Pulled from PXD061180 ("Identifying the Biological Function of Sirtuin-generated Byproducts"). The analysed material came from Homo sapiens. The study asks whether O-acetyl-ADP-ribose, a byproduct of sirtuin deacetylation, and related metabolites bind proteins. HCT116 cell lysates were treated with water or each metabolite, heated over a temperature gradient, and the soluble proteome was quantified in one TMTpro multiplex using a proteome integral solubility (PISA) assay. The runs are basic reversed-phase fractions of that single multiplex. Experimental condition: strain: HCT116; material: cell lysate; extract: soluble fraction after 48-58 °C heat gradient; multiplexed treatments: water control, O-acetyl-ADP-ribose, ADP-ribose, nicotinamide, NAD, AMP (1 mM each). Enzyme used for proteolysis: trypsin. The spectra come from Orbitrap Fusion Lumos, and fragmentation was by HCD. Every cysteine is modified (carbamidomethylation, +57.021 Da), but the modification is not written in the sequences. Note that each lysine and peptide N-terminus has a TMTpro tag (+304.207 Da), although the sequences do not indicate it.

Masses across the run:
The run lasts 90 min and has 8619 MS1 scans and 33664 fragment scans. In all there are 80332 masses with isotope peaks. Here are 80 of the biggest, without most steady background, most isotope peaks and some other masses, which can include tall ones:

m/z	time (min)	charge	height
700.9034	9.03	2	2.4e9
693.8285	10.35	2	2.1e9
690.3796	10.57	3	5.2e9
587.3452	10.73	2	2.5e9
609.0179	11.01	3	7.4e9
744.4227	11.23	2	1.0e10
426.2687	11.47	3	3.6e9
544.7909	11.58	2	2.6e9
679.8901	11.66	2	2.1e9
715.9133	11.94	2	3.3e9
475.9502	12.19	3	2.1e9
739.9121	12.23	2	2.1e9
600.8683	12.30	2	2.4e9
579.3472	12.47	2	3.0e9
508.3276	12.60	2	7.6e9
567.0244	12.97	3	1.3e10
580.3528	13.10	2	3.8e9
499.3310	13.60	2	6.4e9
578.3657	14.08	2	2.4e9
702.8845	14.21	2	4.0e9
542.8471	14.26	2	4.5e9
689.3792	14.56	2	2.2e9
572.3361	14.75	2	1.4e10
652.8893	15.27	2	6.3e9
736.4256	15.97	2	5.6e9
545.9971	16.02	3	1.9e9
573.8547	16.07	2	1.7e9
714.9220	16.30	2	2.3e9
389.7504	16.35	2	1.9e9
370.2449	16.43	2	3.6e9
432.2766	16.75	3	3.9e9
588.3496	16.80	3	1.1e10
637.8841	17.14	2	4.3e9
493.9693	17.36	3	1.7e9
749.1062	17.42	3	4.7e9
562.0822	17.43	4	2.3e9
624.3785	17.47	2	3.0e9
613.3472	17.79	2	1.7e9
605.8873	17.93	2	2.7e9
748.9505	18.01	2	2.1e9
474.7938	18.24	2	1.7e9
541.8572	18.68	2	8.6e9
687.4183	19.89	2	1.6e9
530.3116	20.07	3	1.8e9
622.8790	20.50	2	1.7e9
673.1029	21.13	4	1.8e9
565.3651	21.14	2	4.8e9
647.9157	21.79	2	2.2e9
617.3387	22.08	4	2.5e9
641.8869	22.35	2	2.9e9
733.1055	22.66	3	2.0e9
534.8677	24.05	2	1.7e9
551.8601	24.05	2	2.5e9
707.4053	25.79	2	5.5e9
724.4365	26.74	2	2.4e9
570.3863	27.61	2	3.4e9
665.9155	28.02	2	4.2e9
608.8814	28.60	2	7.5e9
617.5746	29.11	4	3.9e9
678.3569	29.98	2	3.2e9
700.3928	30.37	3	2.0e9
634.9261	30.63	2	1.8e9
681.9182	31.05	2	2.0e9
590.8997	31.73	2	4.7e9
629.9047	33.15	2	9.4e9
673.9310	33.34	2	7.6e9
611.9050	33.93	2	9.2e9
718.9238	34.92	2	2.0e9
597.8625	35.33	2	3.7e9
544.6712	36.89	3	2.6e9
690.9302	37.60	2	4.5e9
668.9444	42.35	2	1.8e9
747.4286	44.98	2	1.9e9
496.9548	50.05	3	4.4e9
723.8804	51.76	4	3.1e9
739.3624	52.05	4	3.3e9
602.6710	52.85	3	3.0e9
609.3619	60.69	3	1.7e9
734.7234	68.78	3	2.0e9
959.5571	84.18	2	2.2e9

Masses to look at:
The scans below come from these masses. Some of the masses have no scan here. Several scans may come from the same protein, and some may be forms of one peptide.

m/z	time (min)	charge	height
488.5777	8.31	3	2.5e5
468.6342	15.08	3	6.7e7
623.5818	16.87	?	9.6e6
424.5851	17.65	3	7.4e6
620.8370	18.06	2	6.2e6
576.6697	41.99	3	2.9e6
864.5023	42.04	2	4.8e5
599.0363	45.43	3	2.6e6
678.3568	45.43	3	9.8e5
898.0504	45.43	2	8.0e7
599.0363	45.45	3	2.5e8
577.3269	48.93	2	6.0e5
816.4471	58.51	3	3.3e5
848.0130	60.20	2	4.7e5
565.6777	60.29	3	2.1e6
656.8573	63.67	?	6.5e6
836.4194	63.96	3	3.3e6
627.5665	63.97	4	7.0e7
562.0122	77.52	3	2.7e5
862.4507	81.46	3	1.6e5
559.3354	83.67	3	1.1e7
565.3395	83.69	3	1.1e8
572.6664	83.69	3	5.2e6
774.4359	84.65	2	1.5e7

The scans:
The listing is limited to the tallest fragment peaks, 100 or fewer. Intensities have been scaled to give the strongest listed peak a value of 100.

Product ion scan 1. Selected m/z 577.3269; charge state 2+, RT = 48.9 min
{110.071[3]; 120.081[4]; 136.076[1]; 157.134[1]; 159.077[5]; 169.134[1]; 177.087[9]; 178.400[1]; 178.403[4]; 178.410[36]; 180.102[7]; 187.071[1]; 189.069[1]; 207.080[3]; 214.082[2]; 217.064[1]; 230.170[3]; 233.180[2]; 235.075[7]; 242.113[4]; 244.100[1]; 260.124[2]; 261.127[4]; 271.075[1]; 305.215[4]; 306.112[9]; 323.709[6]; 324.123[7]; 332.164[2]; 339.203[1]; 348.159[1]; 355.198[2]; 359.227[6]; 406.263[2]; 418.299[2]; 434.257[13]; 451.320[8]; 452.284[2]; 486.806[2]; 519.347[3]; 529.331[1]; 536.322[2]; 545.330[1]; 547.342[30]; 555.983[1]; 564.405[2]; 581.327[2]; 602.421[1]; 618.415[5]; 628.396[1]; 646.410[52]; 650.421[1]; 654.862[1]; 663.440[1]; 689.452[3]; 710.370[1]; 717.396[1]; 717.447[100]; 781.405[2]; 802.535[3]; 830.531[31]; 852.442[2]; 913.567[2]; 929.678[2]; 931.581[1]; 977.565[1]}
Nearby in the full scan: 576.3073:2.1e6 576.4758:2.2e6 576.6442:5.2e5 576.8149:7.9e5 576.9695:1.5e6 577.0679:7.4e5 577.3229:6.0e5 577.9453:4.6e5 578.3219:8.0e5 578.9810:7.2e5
Peak annotations:
mz,ion
159.077,y2-H2O+
177.087,y2+
207.080,internal-M[Oxidation]S-CO
217.064,internal-M[Oxidation]S-H2O
235.075,internal-M[Oxidation]S
260.124,y3-CH4SO+
261.127,internal-LM[Oxidation]
305.215,intact tag
306.112,y3-H2O+
324.123,y3+
332.164,internal-ALM[Oxidation]
348.159,internal-LM[Oxidation]S
406.263,a1+
434.257,b1+
519.347,a2+
529.331,b2-H2O+
545.330,parent-CH4SO++
547.342,b2+
618.415,a3+
628.396,b3-H2O+
646.410,b3+
689.452,a4+
717.447,b4+
802.535,a5+
830.531,b5+
913.567,b6-CH4SO+
977.565,b6+
Proposed sequence: ELVALM[Oxidation]SA (0.99)

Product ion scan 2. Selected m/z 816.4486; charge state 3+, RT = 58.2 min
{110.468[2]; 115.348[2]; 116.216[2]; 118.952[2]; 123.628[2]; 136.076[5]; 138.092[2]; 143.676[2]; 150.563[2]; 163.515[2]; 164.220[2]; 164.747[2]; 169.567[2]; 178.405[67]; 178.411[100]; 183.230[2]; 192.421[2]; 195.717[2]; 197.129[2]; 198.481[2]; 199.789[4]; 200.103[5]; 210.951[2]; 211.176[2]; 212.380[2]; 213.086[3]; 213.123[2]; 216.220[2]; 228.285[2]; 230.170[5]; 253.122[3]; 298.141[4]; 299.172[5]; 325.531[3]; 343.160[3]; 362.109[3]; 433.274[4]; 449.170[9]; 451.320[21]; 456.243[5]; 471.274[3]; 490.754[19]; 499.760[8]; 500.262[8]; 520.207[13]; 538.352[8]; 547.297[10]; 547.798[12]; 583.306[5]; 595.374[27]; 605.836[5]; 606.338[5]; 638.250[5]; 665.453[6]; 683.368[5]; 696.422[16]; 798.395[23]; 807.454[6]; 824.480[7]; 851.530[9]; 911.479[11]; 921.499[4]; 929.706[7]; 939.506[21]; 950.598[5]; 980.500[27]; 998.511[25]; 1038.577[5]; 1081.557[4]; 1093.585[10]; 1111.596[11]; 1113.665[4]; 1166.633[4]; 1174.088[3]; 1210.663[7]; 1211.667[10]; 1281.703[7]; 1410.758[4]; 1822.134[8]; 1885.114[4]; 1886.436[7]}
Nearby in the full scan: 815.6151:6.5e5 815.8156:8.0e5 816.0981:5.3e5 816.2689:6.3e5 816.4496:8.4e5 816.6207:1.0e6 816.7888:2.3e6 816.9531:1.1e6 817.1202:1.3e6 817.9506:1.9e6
Peak annotations:
mz,ion
136.076,Imm-Y
299.172,internal-VAQ
343.160,internal-QVD
433.274,b1+
451.320,y1+
538.352,y2+
595.374,y3+
683.368,b3+
696.422,y4+
798.395,b4+
807.454,y5-NH3+
824.480,y5+
911.479,b5+
921.499,y6-H2O+
939.506,y6+
980.500,b6-H2O+
998.511,b6+
1038.577,y7+
1093.585,b7-H2O+
1111.596,b7+
1166.633,y8+
1210.663,b8+
1211.667,b8+ iso1
1281.703,b9+
Proposed sequence: QSYDISIVAQVDQTGSK (0.99)

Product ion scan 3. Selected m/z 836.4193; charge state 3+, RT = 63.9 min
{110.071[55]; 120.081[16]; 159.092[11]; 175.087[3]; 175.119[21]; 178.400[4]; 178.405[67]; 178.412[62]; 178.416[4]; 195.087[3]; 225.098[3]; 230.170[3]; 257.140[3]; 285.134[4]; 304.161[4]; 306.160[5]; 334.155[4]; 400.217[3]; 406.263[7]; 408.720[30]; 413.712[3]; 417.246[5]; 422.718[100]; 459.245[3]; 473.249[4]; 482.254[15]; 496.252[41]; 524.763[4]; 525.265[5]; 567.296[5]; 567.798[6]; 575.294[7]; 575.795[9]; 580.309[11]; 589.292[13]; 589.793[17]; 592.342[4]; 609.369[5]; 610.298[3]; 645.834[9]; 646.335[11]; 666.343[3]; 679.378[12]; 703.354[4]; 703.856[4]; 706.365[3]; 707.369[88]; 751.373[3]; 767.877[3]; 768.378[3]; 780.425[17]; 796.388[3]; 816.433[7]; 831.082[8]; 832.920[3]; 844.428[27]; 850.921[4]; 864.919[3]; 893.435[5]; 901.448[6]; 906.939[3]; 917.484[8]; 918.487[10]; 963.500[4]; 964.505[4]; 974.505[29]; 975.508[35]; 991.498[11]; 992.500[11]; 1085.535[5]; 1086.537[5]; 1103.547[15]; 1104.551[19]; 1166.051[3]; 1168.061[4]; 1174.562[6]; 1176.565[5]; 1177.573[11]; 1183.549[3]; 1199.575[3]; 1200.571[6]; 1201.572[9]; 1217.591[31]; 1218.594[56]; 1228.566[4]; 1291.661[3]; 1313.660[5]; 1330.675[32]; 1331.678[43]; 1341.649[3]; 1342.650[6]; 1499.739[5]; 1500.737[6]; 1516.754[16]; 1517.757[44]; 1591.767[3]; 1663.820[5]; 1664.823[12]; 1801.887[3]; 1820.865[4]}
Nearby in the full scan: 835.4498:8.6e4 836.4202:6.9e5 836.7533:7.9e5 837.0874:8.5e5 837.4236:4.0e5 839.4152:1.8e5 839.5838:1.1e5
Peak annotations:
mz,ion
110.071,Imm-H
120.081,Imm-F
159.092,Imm-W
175.119,y1+
195.087,internal-GH
257.140,internal-HF-CO
285.134,internal-HF
304.161,y2+
306.160,internal-FW-CO
334.155,internal-FW
400.217,y3-NH3+
406.263,b1+
413.712,b4-H2O++
417.246,y3+
422.718,b4++
459.245,y7++
496.252,b5++
580.309,y4+
589.292,b6++
589.793,b6++ iso1
592.342,b2+
645.834,b7++
646.335,b7++ iso1
679.378,y5+
707.369,b3+
780.425,y6+
816.433,a4+
844.428,b4+
917.484,y7+
963.500,a5+
974.505,y8+
975.508,y8+ iso1
991.498,b5+
992.500,b5+ iso1
1085.535,y9-H2O+
1086.537,y9-H2O+ iso1
1103.547,y9+
1104.551,y9+ iso1
1177.573,b6+
1199.575,y10-H2O+
1200.571,y10-NH3+
1201.572,y10-NH3+ iso1
1217.591,y10+
1313.660,y11-NH3+
1330.675,y11+
1331.678,y11+ iso1
1499.739,y12-NH3+
1500.737,y12-NH3+ iso1
1516.754,y12+
1663.820,y13+
Proposed sequence: TWDHFWLNEGHTVYLER (0.99)

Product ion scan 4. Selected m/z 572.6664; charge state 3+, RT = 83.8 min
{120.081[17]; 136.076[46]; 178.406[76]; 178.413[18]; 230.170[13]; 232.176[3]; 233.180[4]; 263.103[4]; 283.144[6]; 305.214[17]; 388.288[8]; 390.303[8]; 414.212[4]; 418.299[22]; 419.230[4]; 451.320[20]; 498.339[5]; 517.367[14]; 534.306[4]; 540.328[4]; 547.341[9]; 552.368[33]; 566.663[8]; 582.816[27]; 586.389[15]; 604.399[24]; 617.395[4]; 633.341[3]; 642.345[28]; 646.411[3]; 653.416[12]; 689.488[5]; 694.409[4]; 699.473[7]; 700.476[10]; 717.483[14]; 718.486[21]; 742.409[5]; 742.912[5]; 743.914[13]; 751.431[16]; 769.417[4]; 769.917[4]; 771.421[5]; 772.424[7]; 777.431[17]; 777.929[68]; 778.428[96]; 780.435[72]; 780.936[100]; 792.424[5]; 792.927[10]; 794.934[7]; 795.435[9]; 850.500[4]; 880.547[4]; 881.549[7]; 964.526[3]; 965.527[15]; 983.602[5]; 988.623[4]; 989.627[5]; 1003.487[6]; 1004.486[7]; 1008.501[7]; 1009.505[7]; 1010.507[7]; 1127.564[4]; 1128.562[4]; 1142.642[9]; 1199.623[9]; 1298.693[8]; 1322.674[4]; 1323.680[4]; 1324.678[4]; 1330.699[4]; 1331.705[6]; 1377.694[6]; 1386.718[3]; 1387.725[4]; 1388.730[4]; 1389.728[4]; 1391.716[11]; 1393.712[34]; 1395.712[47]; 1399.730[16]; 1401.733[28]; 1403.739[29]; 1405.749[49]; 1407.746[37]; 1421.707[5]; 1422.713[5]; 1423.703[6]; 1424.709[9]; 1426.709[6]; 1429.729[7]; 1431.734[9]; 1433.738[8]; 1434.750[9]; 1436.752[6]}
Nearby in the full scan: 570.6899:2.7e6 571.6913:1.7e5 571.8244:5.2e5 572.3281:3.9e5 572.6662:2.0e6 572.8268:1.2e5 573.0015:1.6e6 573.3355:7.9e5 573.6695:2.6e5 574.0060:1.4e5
Peak annotations:
mz,ion
120.081,Imm-F
136.076,Imm-Y
305.214,intact tag
390.303,a1+
418.299,b1+
451.320,y1+
517.367,b2+
552.368,y2+
566.663,parent-H2O+++
586.389,b3-H2O+
604.399,b3+
689.488,a4+
699.473,b4-H2O+
717.483,b4+
880.547,b5+
1199.623,y7+
1298.693,y8+
Proposed sequence: LVSLYFDTK and a sodium ion in place of a proton (+21.982 Da), position not fixed by the fragments (0.75)

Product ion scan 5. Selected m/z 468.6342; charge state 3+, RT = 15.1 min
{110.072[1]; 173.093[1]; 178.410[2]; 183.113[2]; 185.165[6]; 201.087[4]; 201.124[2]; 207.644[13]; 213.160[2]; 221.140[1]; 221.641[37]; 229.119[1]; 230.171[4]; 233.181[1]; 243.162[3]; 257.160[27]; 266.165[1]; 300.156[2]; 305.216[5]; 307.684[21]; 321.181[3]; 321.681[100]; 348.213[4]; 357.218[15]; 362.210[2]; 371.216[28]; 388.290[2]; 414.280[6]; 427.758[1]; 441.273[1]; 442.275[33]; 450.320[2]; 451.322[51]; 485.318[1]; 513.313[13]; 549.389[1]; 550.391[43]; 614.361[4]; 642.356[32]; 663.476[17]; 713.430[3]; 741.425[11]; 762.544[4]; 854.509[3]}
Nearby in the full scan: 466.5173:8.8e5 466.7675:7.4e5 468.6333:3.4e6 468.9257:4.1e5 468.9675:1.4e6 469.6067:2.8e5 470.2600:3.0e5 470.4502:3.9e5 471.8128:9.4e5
Peak annotations:
mz,ion
110.072,Imm-H
173.093,internal-AE-CO
185.165,internal-VL-CO
201.087,internal-AE
201.124,internal-EV-CO
213.160,internal-VL
221.641,b1++
229.119,internal-EV
257.160,b2++
300.156,internal-AEV
305.216,intact tag
321.681,b3++
362.210,b4-H2O++
371.216,b4++
414.280,a1+
427.758,b5++
441.273,internal-EVLV
442.275,b1+
451.322,y1+
485.318,a2+
513.313,b2+
550.391,y2+
614.361,a3+
642.356,b3+
663.476,y3+
713.430,a4+
741.425,b4+
762.544,y4+
854.509,b5+
Proposed sequence: HAEVLVK (0.99)

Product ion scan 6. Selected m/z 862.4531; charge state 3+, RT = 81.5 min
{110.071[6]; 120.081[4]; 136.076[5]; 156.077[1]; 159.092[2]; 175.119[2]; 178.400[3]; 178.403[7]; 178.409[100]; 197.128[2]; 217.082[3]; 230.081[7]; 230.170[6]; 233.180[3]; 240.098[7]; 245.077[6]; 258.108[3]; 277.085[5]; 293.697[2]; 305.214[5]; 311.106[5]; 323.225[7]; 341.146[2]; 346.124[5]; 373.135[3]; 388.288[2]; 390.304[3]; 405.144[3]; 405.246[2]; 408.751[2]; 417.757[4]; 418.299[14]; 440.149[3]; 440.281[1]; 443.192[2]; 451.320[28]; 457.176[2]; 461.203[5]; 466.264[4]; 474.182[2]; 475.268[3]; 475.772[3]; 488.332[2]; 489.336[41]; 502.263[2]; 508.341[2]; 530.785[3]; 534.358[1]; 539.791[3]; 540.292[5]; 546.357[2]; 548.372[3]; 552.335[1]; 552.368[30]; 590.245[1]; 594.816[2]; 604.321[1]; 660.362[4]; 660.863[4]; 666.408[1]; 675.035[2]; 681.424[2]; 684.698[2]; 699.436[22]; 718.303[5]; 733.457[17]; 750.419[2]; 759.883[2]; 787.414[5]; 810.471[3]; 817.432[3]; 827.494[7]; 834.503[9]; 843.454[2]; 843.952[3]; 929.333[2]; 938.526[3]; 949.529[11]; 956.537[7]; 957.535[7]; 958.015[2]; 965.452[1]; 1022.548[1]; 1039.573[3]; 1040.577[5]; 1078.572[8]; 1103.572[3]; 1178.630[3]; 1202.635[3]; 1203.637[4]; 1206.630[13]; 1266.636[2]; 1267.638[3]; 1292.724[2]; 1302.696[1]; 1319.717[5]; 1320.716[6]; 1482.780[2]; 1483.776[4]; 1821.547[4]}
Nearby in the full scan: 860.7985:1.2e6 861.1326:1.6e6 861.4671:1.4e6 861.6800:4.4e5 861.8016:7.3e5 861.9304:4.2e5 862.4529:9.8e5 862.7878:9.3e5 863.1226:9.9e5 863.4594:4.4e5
Peak annotations:
mz,ion
120.081,Imm-F
136.076,Imm-Y
217.082,internal-TD
240.098,internal-EQ-H2O
245.077,internal-DE
258.108,internal-EQ
277.085,internal-M[Oxidation]E
305.214,intact tag
311.106,internal-YM[Oxidation]
346.124,internal-TDE
373.135,internal-DEQ
390.304,a1+
405.144,internal-M[Oxidation]EQ
405.246,y4-H2O++
418.299,b1+
440.149,internal-YM[Oxidation]E
451.320,y1+
461.203,internal-PFTD
474.182,internal-TDEQ
489.336,b2+
534.358,y2-H2O+
552.368,y2+
590.245,internal-PFTDE
681.424,y3-H2O+
699.436,y3+
718.303,internal-PFTDEQ
733.457,b4+
810.471,y4-NH3+
827.494,y4+
834.503,b5+
938.526,y5-H2O+
949.529,b6+
956.537,y5+
957.535,y5+ iso1
1039.573,y6-CH4SO+
1078.572,b7+
1103.572,y6+
1178.630,a8+
1202.635,y7-CH4SO+
1203.637,y7-CH4SO+ iso1
1206.630,b8+
1266.636,y7+
1267.638,y7+ iso1
1302.696,b9-NH3+
1319.717,b9+
1320.716,b9+ iso1
1482.780,b10+
Proposed sequence: LAPFTDEQLYM[Oxidation]EQFTK (0.99)

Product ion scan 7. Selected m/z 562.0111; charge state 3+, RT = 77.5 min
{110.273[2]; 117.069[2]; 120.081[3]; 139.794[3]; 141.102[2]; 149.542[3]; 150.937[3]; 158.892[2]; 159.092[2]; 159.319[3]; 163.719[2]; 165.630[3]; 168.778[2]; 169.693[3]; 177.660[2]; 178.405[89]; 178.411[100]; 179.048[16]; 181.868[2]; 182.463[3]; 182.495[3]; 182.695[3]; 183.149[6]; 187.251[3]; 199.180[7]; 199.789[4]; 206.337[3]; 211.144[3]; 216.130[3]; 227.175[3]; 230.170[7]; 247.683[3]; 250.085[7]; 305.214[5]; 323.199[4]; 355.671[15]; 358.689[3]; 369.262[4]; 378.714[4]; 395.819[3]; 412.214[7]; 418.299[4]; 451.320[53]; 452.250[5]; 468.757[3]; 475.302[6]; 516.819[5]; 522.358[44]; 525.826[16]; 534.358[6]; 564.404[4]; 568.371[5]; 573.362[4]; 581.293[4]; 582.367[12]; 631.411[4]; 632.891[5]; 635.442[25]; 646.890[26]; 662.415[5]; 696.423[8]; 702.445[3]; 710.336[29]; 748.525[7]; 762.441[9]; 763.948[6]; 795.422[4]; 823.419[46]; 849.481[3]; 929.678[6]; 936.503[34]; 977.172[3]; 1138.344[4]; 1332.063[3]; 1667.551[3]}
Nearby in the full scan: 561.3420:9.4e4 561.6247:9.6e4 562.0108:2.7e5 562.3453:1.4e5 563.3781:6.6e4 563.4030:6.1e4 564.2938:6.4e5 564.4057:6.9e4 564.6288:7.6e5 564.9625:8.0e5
Peak annotations:
mz,ion
305.214,intact tag
451.320,y1+
452.250,b1+
522.358,y2+
581.293,b2+
635.442,y3+
710.336,b3+
748.525,y4+
795.422,a4+
823.419,b4+
936.503,b5+
Proposed sequence: M[Oxidation]EELLLLAK (0.99)

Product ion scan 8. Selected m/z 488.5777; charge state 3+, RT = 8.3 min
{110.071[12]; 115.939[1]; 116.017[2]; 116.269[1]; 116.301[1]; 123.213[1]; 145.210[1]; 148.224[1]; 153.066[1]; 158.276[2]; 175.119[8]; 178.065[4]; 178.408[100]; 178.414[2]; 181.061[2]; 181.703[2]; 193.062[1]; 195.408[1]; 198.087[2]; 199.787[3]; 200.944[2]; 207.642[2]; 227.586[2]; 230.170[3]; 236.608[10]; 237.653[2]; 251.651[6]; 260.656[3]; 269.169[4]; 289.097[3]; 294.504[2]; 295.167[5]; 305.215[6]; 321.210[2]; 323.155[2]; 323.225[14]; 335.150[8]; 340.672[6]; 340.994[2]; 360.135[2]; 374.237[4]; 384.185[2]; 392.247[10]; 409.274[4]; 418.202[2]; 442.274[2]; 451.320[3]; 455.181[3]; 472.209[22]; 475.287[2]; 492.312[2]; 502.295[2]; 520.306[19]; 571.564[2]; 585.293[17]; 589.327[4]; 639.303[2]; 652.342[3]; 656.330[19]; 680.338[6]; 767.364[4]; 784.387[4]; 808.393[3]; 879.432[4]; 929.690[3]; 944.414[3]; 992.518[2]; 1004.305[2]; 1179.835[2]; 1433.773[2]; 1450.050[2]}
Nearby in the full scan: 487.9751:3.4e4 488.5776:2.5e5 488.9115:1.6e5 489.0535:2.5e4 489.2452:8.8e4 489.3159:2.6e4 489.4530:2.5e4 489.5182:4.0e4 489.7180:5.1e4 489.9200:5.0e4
Peak annotations:
mz,ion
110.071,Imm-H
175.119,y1+
236.608,y3++
289.097,internal-QC
305.215,intact tag
335.150,y2+
360.135,internal-CQA
384.185,y6-NH3++
392.247,b1+
455.181,y3-NH3+
472.209,y3+
492.312,a2+
502.295,b2-H2O+
520.306,b2+
585.293,y4+
639.303,y5-NH3+
652.342,a3+
656.330,y5+
680.338,b3+
767.364,y6-NH3+
784.387,y6+
808.393,b4+
879.432,b5+
944.414,y7+
992.518,b6+
Proposed sequence: SQCQAIHCR (0.99)

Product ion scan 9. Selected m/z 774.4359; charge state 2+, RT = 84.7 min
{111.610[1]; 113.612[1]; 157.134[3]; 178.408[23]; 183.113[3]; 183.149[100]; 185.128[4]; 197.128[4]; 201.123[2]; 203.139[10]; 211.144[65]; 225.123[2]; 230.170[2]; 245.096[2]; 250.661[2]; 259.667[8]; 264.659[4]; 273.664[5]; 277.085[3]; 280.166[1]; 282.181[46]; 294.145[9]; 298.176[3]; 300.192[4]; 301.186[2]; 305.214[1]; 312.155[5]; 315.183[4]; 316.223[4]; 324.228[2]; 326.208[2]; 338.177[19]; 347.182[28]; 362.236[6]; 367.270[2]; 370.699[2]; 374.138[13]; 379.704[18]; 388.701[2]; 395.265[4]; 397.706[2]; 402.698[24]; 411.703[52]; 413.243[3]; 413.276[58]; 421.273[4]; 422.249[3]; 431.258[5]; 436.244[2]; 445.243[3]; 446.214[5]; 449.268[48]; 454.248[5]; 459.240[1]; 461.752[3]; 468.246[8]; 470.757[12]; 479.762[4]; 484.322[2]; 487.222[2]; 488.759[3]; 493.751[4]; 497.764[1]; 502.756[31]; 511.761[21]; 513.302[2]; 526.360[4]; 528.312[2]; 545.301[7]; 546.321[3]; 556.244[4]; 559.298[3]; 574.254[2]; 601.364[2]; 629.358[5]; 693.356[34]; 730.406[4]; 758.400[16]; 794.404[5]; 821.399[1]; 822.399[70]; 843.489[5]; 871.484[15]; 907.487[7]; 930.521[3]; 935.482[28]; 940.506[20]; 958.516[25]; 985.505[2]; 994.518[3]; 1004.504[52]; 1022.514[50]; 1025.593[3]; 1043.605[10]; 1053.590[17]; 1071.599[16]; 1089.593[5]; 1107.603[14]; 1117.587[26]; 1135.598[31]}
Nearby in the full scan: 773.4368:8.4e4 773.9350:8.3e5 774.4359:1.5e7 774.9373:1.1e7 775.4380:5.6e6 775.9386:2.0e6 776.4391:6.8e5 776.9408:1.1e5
Peak annotations:
mz,ion
185.128,y2-H2O+
203.139,y2+
280.166,internal-SLP-H2O
282.181,internal-PIA
298.176,internal-SLP
305.214,intact tag
316.223,y3+
324.228,internal-LPI
362.236,b1+
374.138,internal-PM[Oxidation]E
395.265,y4-H2O+
413.276,y4+
421.273,a2+
431.258,b2-H2O+
449.268,b2+
487.222,internal-PM[Oxidation]EI
526.360,y5+
528.312,b3-H2O+
546.321,b3+
574.254,internal-PM[Oxidation]EIS
629.358,b4-CH4SO+
693.356,b4+
758.400,b5-CH4SO+
794.404,a5+
822.399,b5+
871.484,b6-CH4SO+
907.487,a6+
935.482,b6+
958.516,b7-CH4SO+
994.518,a7+
1004.504,b7-H2O+
1022.514,b7+
1071.599,b8-CH4SO+
1107.603,a8+
1117.587,b8-H2O+
1135.598,b8+
Proposed sequence: GSPM[Oxidation]EISLPIAL (0.99)

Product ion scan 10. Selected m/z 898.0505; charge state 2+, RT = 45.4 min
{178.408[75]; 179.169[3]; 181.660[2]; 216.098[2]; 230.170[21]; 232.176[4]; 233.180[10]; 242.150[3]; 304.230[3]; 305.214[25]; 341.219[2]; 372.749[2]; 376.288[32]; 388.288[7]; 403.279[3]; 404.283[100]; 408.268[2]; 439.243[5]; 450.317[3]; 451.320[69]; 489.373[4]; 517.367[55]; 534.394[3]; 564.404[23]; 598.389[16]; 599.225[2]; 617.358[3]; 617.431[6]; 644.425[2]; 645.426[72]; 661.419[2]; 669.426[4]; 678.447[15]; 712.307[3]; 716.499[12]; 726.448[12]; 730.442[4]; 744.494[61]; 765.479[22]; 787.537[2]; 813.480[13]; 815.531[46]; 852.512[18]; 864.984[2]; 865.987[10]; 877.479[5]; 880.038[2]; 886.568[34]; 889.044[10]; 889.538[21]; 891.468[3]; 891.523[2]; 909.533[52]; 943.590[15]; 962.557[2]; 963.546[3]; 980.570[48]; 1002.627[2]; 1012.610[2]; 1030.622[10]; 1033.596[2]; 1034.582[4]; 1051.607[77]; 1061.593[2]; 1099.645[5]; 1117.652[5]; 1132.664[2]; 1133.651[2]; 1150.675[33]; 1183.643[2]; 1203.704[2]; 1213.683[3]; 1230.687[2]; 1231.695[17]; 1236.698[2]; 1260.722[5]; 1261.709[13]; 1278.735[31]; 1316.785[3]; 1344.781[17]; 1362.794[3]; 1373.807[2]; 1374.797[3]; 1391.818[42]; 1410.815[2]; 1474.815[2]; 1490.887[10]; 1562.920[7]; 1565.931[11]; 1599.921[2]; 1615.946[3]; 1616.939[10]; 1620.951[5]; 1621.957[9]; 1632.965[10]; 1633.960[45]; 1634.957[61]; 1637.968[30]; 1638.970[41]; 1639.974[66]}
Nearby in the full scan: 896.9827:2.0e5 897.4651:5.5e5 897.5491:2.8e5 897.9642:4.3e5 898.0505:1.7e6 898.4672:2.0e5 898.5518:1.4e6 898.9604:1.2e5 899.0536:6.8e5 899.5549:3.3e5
Peak annotations:
mz,ion
216.098,internal-AGS
242.150,internal-IQ
305.214,intact tag
341.219,internal-IQV
376.288,a1+
404.283,b1+
451.320,y1+
489.373,a2+
517.367,b2+
564.404,y2+
617.431,a3+
645.426,b3+
661.419,y3-NH3+
678.447,y3+
716.499,a4+
744.494,b4+
765.479,y4+
787.537,a5+
815.531,b5+
852.512,y5+
886.568,b6+
889.044,parent-H2O++
889.538,parent-NH3++
891.523,y6-H2O+
909.533,y6+
943.590,b7+
962.557,y7-H2O+
963.546,y7-NH3+
980.570,y7+
1002.627,a8+
1012.610,b8-H2O+
1030.622,b8+
1033.596,y8-H2O+
1034.582,y8-NH3+
1051.607,y8+
1099.645,b9-H2O+
1117.652,b9+
1132.664,y9-H2O+
1133.651,y9-NH3+
1150.675,y9+
1203.704,a10+
1213.683,b10-H2O+
1231.695,b10+
1260.722,y10-H2O+
1261.709,y10-NH3+
1278.735,y10+
1316.785,a11+
1344.781,b11+
1373.807,y11-H2O+
1374.797,y11-NH3+
1391.818,y11+
Proposed sequence: VIQVAAGSSNLK (0.99)

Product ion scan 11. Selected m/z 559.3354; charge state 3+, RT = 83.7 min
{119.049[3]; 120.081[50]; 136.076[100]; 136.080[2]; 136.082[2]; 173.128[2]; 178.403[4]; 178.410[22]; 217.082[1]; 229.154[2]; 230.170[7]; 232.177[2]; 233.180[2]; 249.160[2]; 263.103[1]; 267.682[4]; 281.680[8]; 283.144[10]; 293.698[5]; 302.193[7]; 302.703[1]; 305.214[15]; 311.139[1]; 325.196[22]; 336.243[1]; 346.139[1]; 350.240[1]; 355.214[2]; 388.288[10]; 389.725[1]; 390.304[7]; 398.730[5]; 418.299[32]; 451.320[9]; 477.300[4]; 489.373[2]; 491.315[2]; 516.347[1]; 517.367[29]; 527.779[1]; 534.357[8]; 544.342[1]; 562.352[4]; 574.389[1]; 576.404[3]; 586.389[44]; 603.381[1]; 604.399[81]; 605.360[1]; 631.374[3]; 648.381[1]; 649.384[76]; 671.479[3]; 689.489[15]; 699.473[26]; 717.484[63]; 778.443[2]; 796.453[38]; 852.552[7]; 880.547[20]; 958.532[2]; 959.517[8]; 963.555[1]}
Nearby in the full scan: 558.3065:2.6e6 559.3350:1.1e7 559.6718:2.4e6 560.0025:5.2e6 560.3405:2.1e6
Peak annotations:
mz,ion
120.081,Imm-F
136.076,Imm-Y
263.103,internal-FD
267.682,y2++
283.144,internal-YF-CO
305.214,intact tag
311.139,internal-YF
325.196,y3++
346.139,internal-FDT[Dehydrated]
389.725,y4-H2O++
390.304,a1+
398.730,y4++
418.299,b1+
451.320,y1+
489.373,a2+
516.347,y2-H2O+
517.367,b2+
534.357,y2+
576.404,a3+
586.389,b3-H2O+
604.399,b3+
631.374,y3-H2O+
649.384,y3+
689.489,a4+
699.473,b4-H2O+
717.484,b4+
778.443,y4-H2O+
796.453,y4+
852.552,a5+
880.547,b5+
959.517,y5+
Proposed sequence: LVSLYFDT[Dehydrated]K (0.90)

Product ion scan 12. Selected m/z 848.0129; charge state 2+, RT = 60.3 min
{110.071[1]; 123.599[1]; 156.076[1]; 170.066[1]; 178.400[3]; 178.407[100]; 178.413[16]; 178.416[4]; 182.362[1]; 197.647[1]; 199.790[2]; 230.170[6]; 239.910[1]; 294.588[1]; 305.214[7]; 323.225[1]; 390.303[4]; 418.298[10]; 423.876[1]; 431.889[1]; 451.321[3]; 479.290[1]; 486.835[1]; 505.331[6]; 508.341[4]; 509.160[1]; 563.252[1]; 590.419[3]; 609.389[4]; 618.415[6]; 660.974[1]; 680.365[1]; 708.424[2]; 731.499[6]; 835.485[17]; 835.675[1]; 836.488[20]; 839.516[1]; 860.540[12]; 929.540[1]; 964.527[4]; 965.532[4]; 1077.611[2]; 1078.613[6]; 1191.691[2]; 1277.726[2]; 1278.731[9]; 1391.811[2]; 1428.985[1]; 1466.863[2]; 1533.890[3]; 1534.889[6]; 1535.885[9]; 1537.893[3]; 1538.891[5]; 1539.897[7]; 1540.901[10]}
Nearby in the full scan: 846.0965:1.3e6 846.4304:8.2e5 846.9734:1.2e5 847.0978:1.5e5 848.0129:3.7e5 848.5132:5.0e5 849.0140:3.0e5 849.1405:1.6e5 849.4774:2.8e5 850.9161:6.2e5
Peak annotations:
mz,ion
305.214,intact tag
390.303,a1+
418.298,b1+
451.321,y1+
505.331,b2+
508.341,y2+
590.419,a3+
609.389,y3+
618.415,b3+
731.499,b4+
835.485,y5+
860.540,b5+
964.527,y6+
965.532,y6+ iso1
1077.611,y7+
1277.726,y9+
Proposed sequence: ISILEPETGK (0.99)

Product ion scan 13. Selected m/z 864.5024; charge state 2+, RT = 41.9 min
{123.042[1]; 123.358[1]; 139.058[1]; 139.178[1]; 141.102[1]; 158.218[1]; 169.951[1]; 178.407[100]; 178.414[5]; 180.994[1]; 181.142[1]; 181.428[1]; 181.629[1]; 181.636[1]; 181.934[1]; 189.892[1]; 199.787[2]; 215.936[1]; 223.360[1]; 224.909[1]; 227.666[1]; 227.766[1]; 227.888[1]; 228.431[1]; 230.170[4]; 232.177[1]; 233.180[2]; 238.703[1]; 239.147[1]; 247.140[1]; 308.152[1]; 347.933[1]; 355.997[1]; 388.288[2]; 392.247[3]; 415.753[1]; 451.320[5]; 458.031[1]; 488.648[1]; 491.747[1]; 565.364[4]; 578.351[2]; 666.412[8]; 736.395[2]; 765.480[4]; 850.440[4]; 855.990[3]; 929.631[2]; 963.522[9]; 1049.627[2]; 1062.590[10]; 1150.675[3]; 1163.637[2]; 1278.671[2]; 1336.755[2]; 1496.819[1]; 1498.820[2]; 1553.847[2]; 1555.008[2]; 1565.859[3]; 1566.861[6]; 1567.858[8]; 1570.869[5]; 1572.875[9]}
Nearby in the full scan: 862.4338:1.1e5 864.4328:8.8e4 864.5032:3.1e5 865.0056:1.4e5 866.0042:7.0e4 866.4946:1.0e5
Peak annotations:
mz,ion
392.247,b1+
451.320,y1+
565.364,y2+
666.412,y3+
736.395,b4+
765.480,y4+
850.440,b5+
855.990,parent-NH3++
963.522,b6+
1049.627,y7+
1062.590,b7+
1150.675,y8+
1163.637,b8+
1336.755,y9+
Proposed sequence: SWTGNLVTNK (0.99)

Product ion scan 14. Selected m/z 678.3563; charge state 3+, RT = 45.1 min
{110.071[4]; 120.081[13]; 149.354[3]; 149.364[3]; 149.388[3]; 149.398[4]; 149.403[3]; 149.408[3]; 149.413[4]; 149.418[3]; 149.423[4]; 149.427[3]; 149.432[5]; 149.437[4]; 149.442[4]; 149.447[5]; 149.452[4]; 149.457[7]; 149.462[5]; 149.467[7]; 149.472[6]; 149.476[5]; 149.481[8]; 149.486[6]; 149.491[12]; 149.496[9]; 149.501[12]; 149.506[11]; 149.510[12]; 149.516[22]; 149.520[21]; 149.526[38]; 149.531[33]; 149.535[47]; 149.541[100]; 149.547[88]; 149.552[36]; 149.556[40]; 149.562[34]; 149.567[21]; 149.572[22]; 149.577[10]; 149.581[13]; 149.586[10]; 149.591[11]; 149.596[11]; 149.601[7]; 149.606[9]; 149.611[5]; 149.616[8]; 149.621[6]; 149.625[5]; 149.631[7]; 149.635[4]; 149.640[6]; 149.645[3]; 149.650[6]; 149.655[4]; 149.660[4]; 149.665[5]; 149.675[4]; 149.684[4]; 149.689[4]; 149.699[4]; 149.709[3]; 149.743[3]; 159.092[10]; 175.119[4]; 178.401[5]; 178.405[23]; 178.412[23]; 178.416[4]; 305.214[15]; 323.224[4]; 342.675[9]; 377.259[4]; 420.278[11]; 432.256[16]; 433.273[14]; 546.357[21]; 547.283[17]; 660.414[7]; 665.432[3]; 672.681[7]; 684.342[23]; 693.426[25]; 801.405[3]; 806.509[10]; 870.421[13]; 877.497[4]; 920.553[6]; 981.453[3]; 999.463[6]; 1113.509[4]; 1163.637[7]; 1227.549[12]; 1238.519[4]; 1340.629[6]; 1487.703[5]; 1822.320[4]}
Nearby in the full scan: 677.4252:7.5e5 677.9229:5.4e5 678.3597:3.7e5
Peak annotations:
mz,ion
110.071,Imm-H
120.081,Imm-F
159.092,Imm-W
175.119,y1+
305.214,intact tag
342.675,y6++
432.256,y4+
433.273,b1+
546.357,b2+
547.283,y5+
665.432,a3+
672.681,parent-NH3+++
684.342,y6+
693.426,b3+
801.405,b10++
806.509,b4+
870.421,y7+
920.553,b5+
981.453,y8-H2O+
999.463,y8+
1113.509,y9+
1163.637,b7+
1227.549,y10+
1340.629,y11+
1487.703,y12+
Proposed sequence: QIFINNEWHDAVSR (0.99)

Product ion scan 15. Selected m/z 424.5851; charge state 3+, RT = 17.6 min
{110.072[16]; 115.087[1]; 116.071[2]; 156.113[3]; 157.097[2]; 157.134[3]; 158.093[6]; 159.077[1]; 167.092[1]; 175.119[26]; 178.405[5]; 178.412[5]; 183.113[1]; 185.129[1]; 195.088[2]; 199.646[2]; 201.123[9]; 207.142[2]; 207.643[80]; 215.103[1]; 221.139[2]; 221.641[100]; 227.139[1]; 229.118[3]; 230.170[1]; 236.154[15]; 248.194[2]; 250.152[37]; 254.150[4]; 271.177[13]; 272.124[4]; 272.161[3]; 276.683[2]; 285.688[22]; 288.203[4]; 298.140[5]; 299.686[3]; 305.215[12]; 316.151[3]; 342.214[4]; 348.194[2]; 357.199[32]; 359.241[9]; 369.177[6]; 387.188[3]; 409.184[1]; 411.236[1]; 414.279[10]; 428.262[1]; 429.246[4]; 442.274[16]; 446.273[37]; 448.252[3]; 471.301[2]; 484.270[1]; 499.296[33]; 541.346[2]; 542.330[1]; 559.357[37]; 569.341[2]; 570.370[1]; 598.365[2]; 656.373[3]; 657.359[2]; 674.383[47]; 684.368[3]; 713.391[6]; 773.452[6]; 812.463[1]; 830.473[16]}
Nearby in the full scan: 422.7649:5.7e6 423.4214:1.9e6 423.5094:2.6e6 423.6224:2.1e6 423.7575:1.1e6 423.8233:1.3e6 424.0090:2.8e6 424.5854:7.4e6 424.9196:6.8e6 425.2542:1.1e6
Peak annotations:
mz,ion
110.072,Imm-H
157.097,internal-GV
157.134,internal-AL-CO
158.093,y1-NH3+
159.077,internal-SA
175.119,y1+
183.113,internal-LS-H2O
185.129,internal-AL
201.123,internal-LS
215.103,internal-VD
221.641,b1++
229.118,internal-DL
250.152,b2++
254.150,internal-LSA-H2O
271.177,y2-NH3+
272.124,internal-GVD
272.161,internal-LSA
288.203,y2+
298.140,internal-DLS-H2O
299.686,b3++
305.215,intact tag
316.151,internal-DLS
342.214,y3-NH3+
348.194,b4-H2O++
357.199,b4++
359.241,y3+
387.188,internal-DLSA
414.279,a1+
428.262,y4-H2O+
429.246,y4-NH3+
442.274,b1+
446.273,y4+
448.252,b6-H2O++
471.301,a2+
499.296,b2+
541.346,y5-H2O+
542.330,y5-NH3+
559.357,y5+
570.370,a3+
598.365,b3+
656.373,y6-H2O+
657.359,y6-NH3+
674.383,y6+
713.391,b4+
773.452,y7+
812.463,y8-H2O+
830.473,y8+
Proposed sequence: HGVDLSALR (0.99)

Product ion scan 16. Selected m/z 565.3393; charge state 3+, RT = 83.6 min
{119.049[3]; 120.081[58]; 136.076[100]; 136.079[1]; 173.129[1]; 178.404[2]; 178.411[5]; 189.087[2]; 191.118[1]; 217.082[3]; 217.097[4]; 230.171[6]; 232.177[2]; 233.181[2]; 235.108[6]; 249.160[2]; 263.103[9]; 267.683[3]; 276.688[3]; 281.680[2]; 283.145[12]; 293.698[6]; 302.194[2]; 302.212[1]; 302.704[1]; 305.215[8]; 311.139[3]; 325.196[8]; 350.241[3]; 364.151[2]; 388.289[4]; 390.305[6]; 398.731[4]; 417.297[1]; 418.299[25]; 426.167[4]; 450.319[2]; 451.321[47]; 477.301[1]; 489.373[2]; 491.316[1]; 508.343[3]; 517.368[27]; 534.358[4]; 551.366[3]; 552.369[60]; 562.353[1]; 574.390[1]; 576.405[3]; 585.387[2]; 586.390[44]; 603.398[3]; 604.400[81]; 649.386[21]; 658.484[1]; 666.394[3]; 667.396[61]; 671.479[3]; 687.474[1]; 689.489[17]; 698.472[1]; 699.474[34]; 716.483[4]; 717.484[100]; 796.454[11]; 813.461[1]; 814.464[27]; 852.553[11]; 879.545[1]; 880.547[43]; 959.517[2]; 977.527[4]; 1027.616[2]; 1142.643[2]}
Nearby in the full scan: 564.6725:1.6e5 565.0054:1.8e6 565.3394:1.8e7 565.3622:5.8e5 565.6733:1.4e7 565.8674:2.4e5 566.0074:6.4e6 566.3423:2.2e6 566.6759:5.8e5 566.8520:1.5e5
Compared with scan 11, the neutral mass is about 18.01 Da heavier. Shared peaks include scan 11's b1+, b2+, b3+, b4+, b5+ and y1+. Moved by the same mass, divided by the ion's charge: scan 11's y2+ to 552.369, y2++ to 276.688, y3+ to 667.396, y4+ to 814.464, y5+ to 977.527.
Peak annotations:
mz,ion
120.081,Imm-F
136.076,Imm-Y
189.087,internal-DT-CO
217.082,internal-DT
235.108,internal-FD-CO
263.103,internal-FD
267.683,y2-H2O++
276.688,y2++
283.145,internal-YF-CO
305.215,intact tag
311.139,internal-YF
325.196,y3-H2O++
364.151,internal-FDT
390.305,a1+
398.731,y4-H2O++
418.299,b1+
426.167,internal-YFD
451.321,y1+
489.373,a2+
517.368,b2+
534.358,y2-H2O+
552.369,y2+
576.405,a3+
586.390,b3-H2O+
604.400,b3+
649.386,y3-H2O+
667.396,y3+
689.489,a4+
699.474,b4-H2O+
717.484,b4+
796.454,y4-H2O+
814.464,y4+
852.553,a5+
880.547,b5+
959.517,y5-H2O+
977.527,y5+
1027.616,b6+
1142.643,b7+
Proposed sequence: LVSLYFDTK (0.99)

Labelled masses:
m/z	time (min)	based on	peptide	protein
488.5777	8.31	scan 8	SQCQAIHCR	LTA4H
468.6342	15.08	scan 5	HAEVLVK	CARM1
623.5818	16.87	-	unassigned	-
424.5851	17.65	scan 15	HGVDLSALR	CARM1
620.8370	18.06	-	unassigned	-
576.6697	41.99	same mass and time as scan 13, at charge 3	SWTGNLVTNK	LTA4H
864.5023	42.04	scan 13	SWTGNLVTNK	LTA4H
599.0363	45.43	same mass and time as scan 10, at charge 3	VIQVAAGSSNLK	ALDH2
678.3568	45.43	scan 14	QIFINNEWHDAVSR	ALDH2
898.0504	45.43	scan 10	VIQVAAGSSNLK	ALDH2
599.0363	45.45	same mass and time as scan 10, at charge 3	VIQVAAGSSNLK	ALDH2
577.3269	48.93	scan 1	ELVALM[Oxidation]SA	LTA4H
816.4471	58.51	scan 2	QSYDISIVAQVDQTGSK	CARM1
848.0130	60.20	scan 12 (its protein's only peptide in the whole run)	ISILEPETGK	EVPL (rests on one peptide)
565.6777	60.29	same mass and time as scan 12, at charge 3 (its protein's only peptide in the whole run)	ISILEPETGK	EVPL (rests on one peptide)
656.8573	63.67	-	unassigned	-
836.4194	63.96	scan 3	TWDHFWLNEGHTVYLER	LTA4H
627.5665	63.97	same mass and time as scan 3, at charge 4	TWDHFWLNEGHTVYLER	LTA4H
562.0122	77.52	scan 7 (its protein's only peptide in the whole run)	M[Oxidation]EELLLLAK	TMEM62 (rests on one peptide)
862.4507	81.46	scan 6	LAPFTDEQLYM[Oxidation]EQFTK	CARM1
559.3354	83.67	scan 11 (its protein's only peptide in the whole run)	LVSLYFDT[Dehydrated]K	PSMD11 (rests on one peptide)
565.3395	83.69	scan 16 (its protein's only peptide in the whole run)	LVSLYFDTK	PSMD11 (rests on one peptide)
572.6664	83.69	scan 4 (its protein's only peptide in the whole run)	LVSLYFDTK with a sodium ion in place of a proton (+21.982 Da) (unlocalised) (uncertain)	PSMD11, if the peptide is right (rests on one peptide)
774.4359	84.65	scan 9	GSPM[Oxidation]EISLPIAL	LTA4H

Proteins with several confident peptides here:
- Scans 1, 3, 8, 9 and 13: 5 peptides of Leukotriene A-4 hydrolase (LTA4H, P09960). These scans cover residues 84-95, 134-142, 166-173 and 301-327 of its 611 residues.
- Scans 2, 5, 6 and 15: 4 peptides of Histone-arginine methyltransferase CARM1 (CARM1, Q86X55). These scans cover residues 221-227, 294-309, 319-327 and 446-462 of its 608 residues.
- Scans 10 and 14: 2 peptides of Aldehyde dehydrogenase, mitochondrial (ALDH2, P05091). These scans cover residues 38-51 and 269-280 of its 517 residues.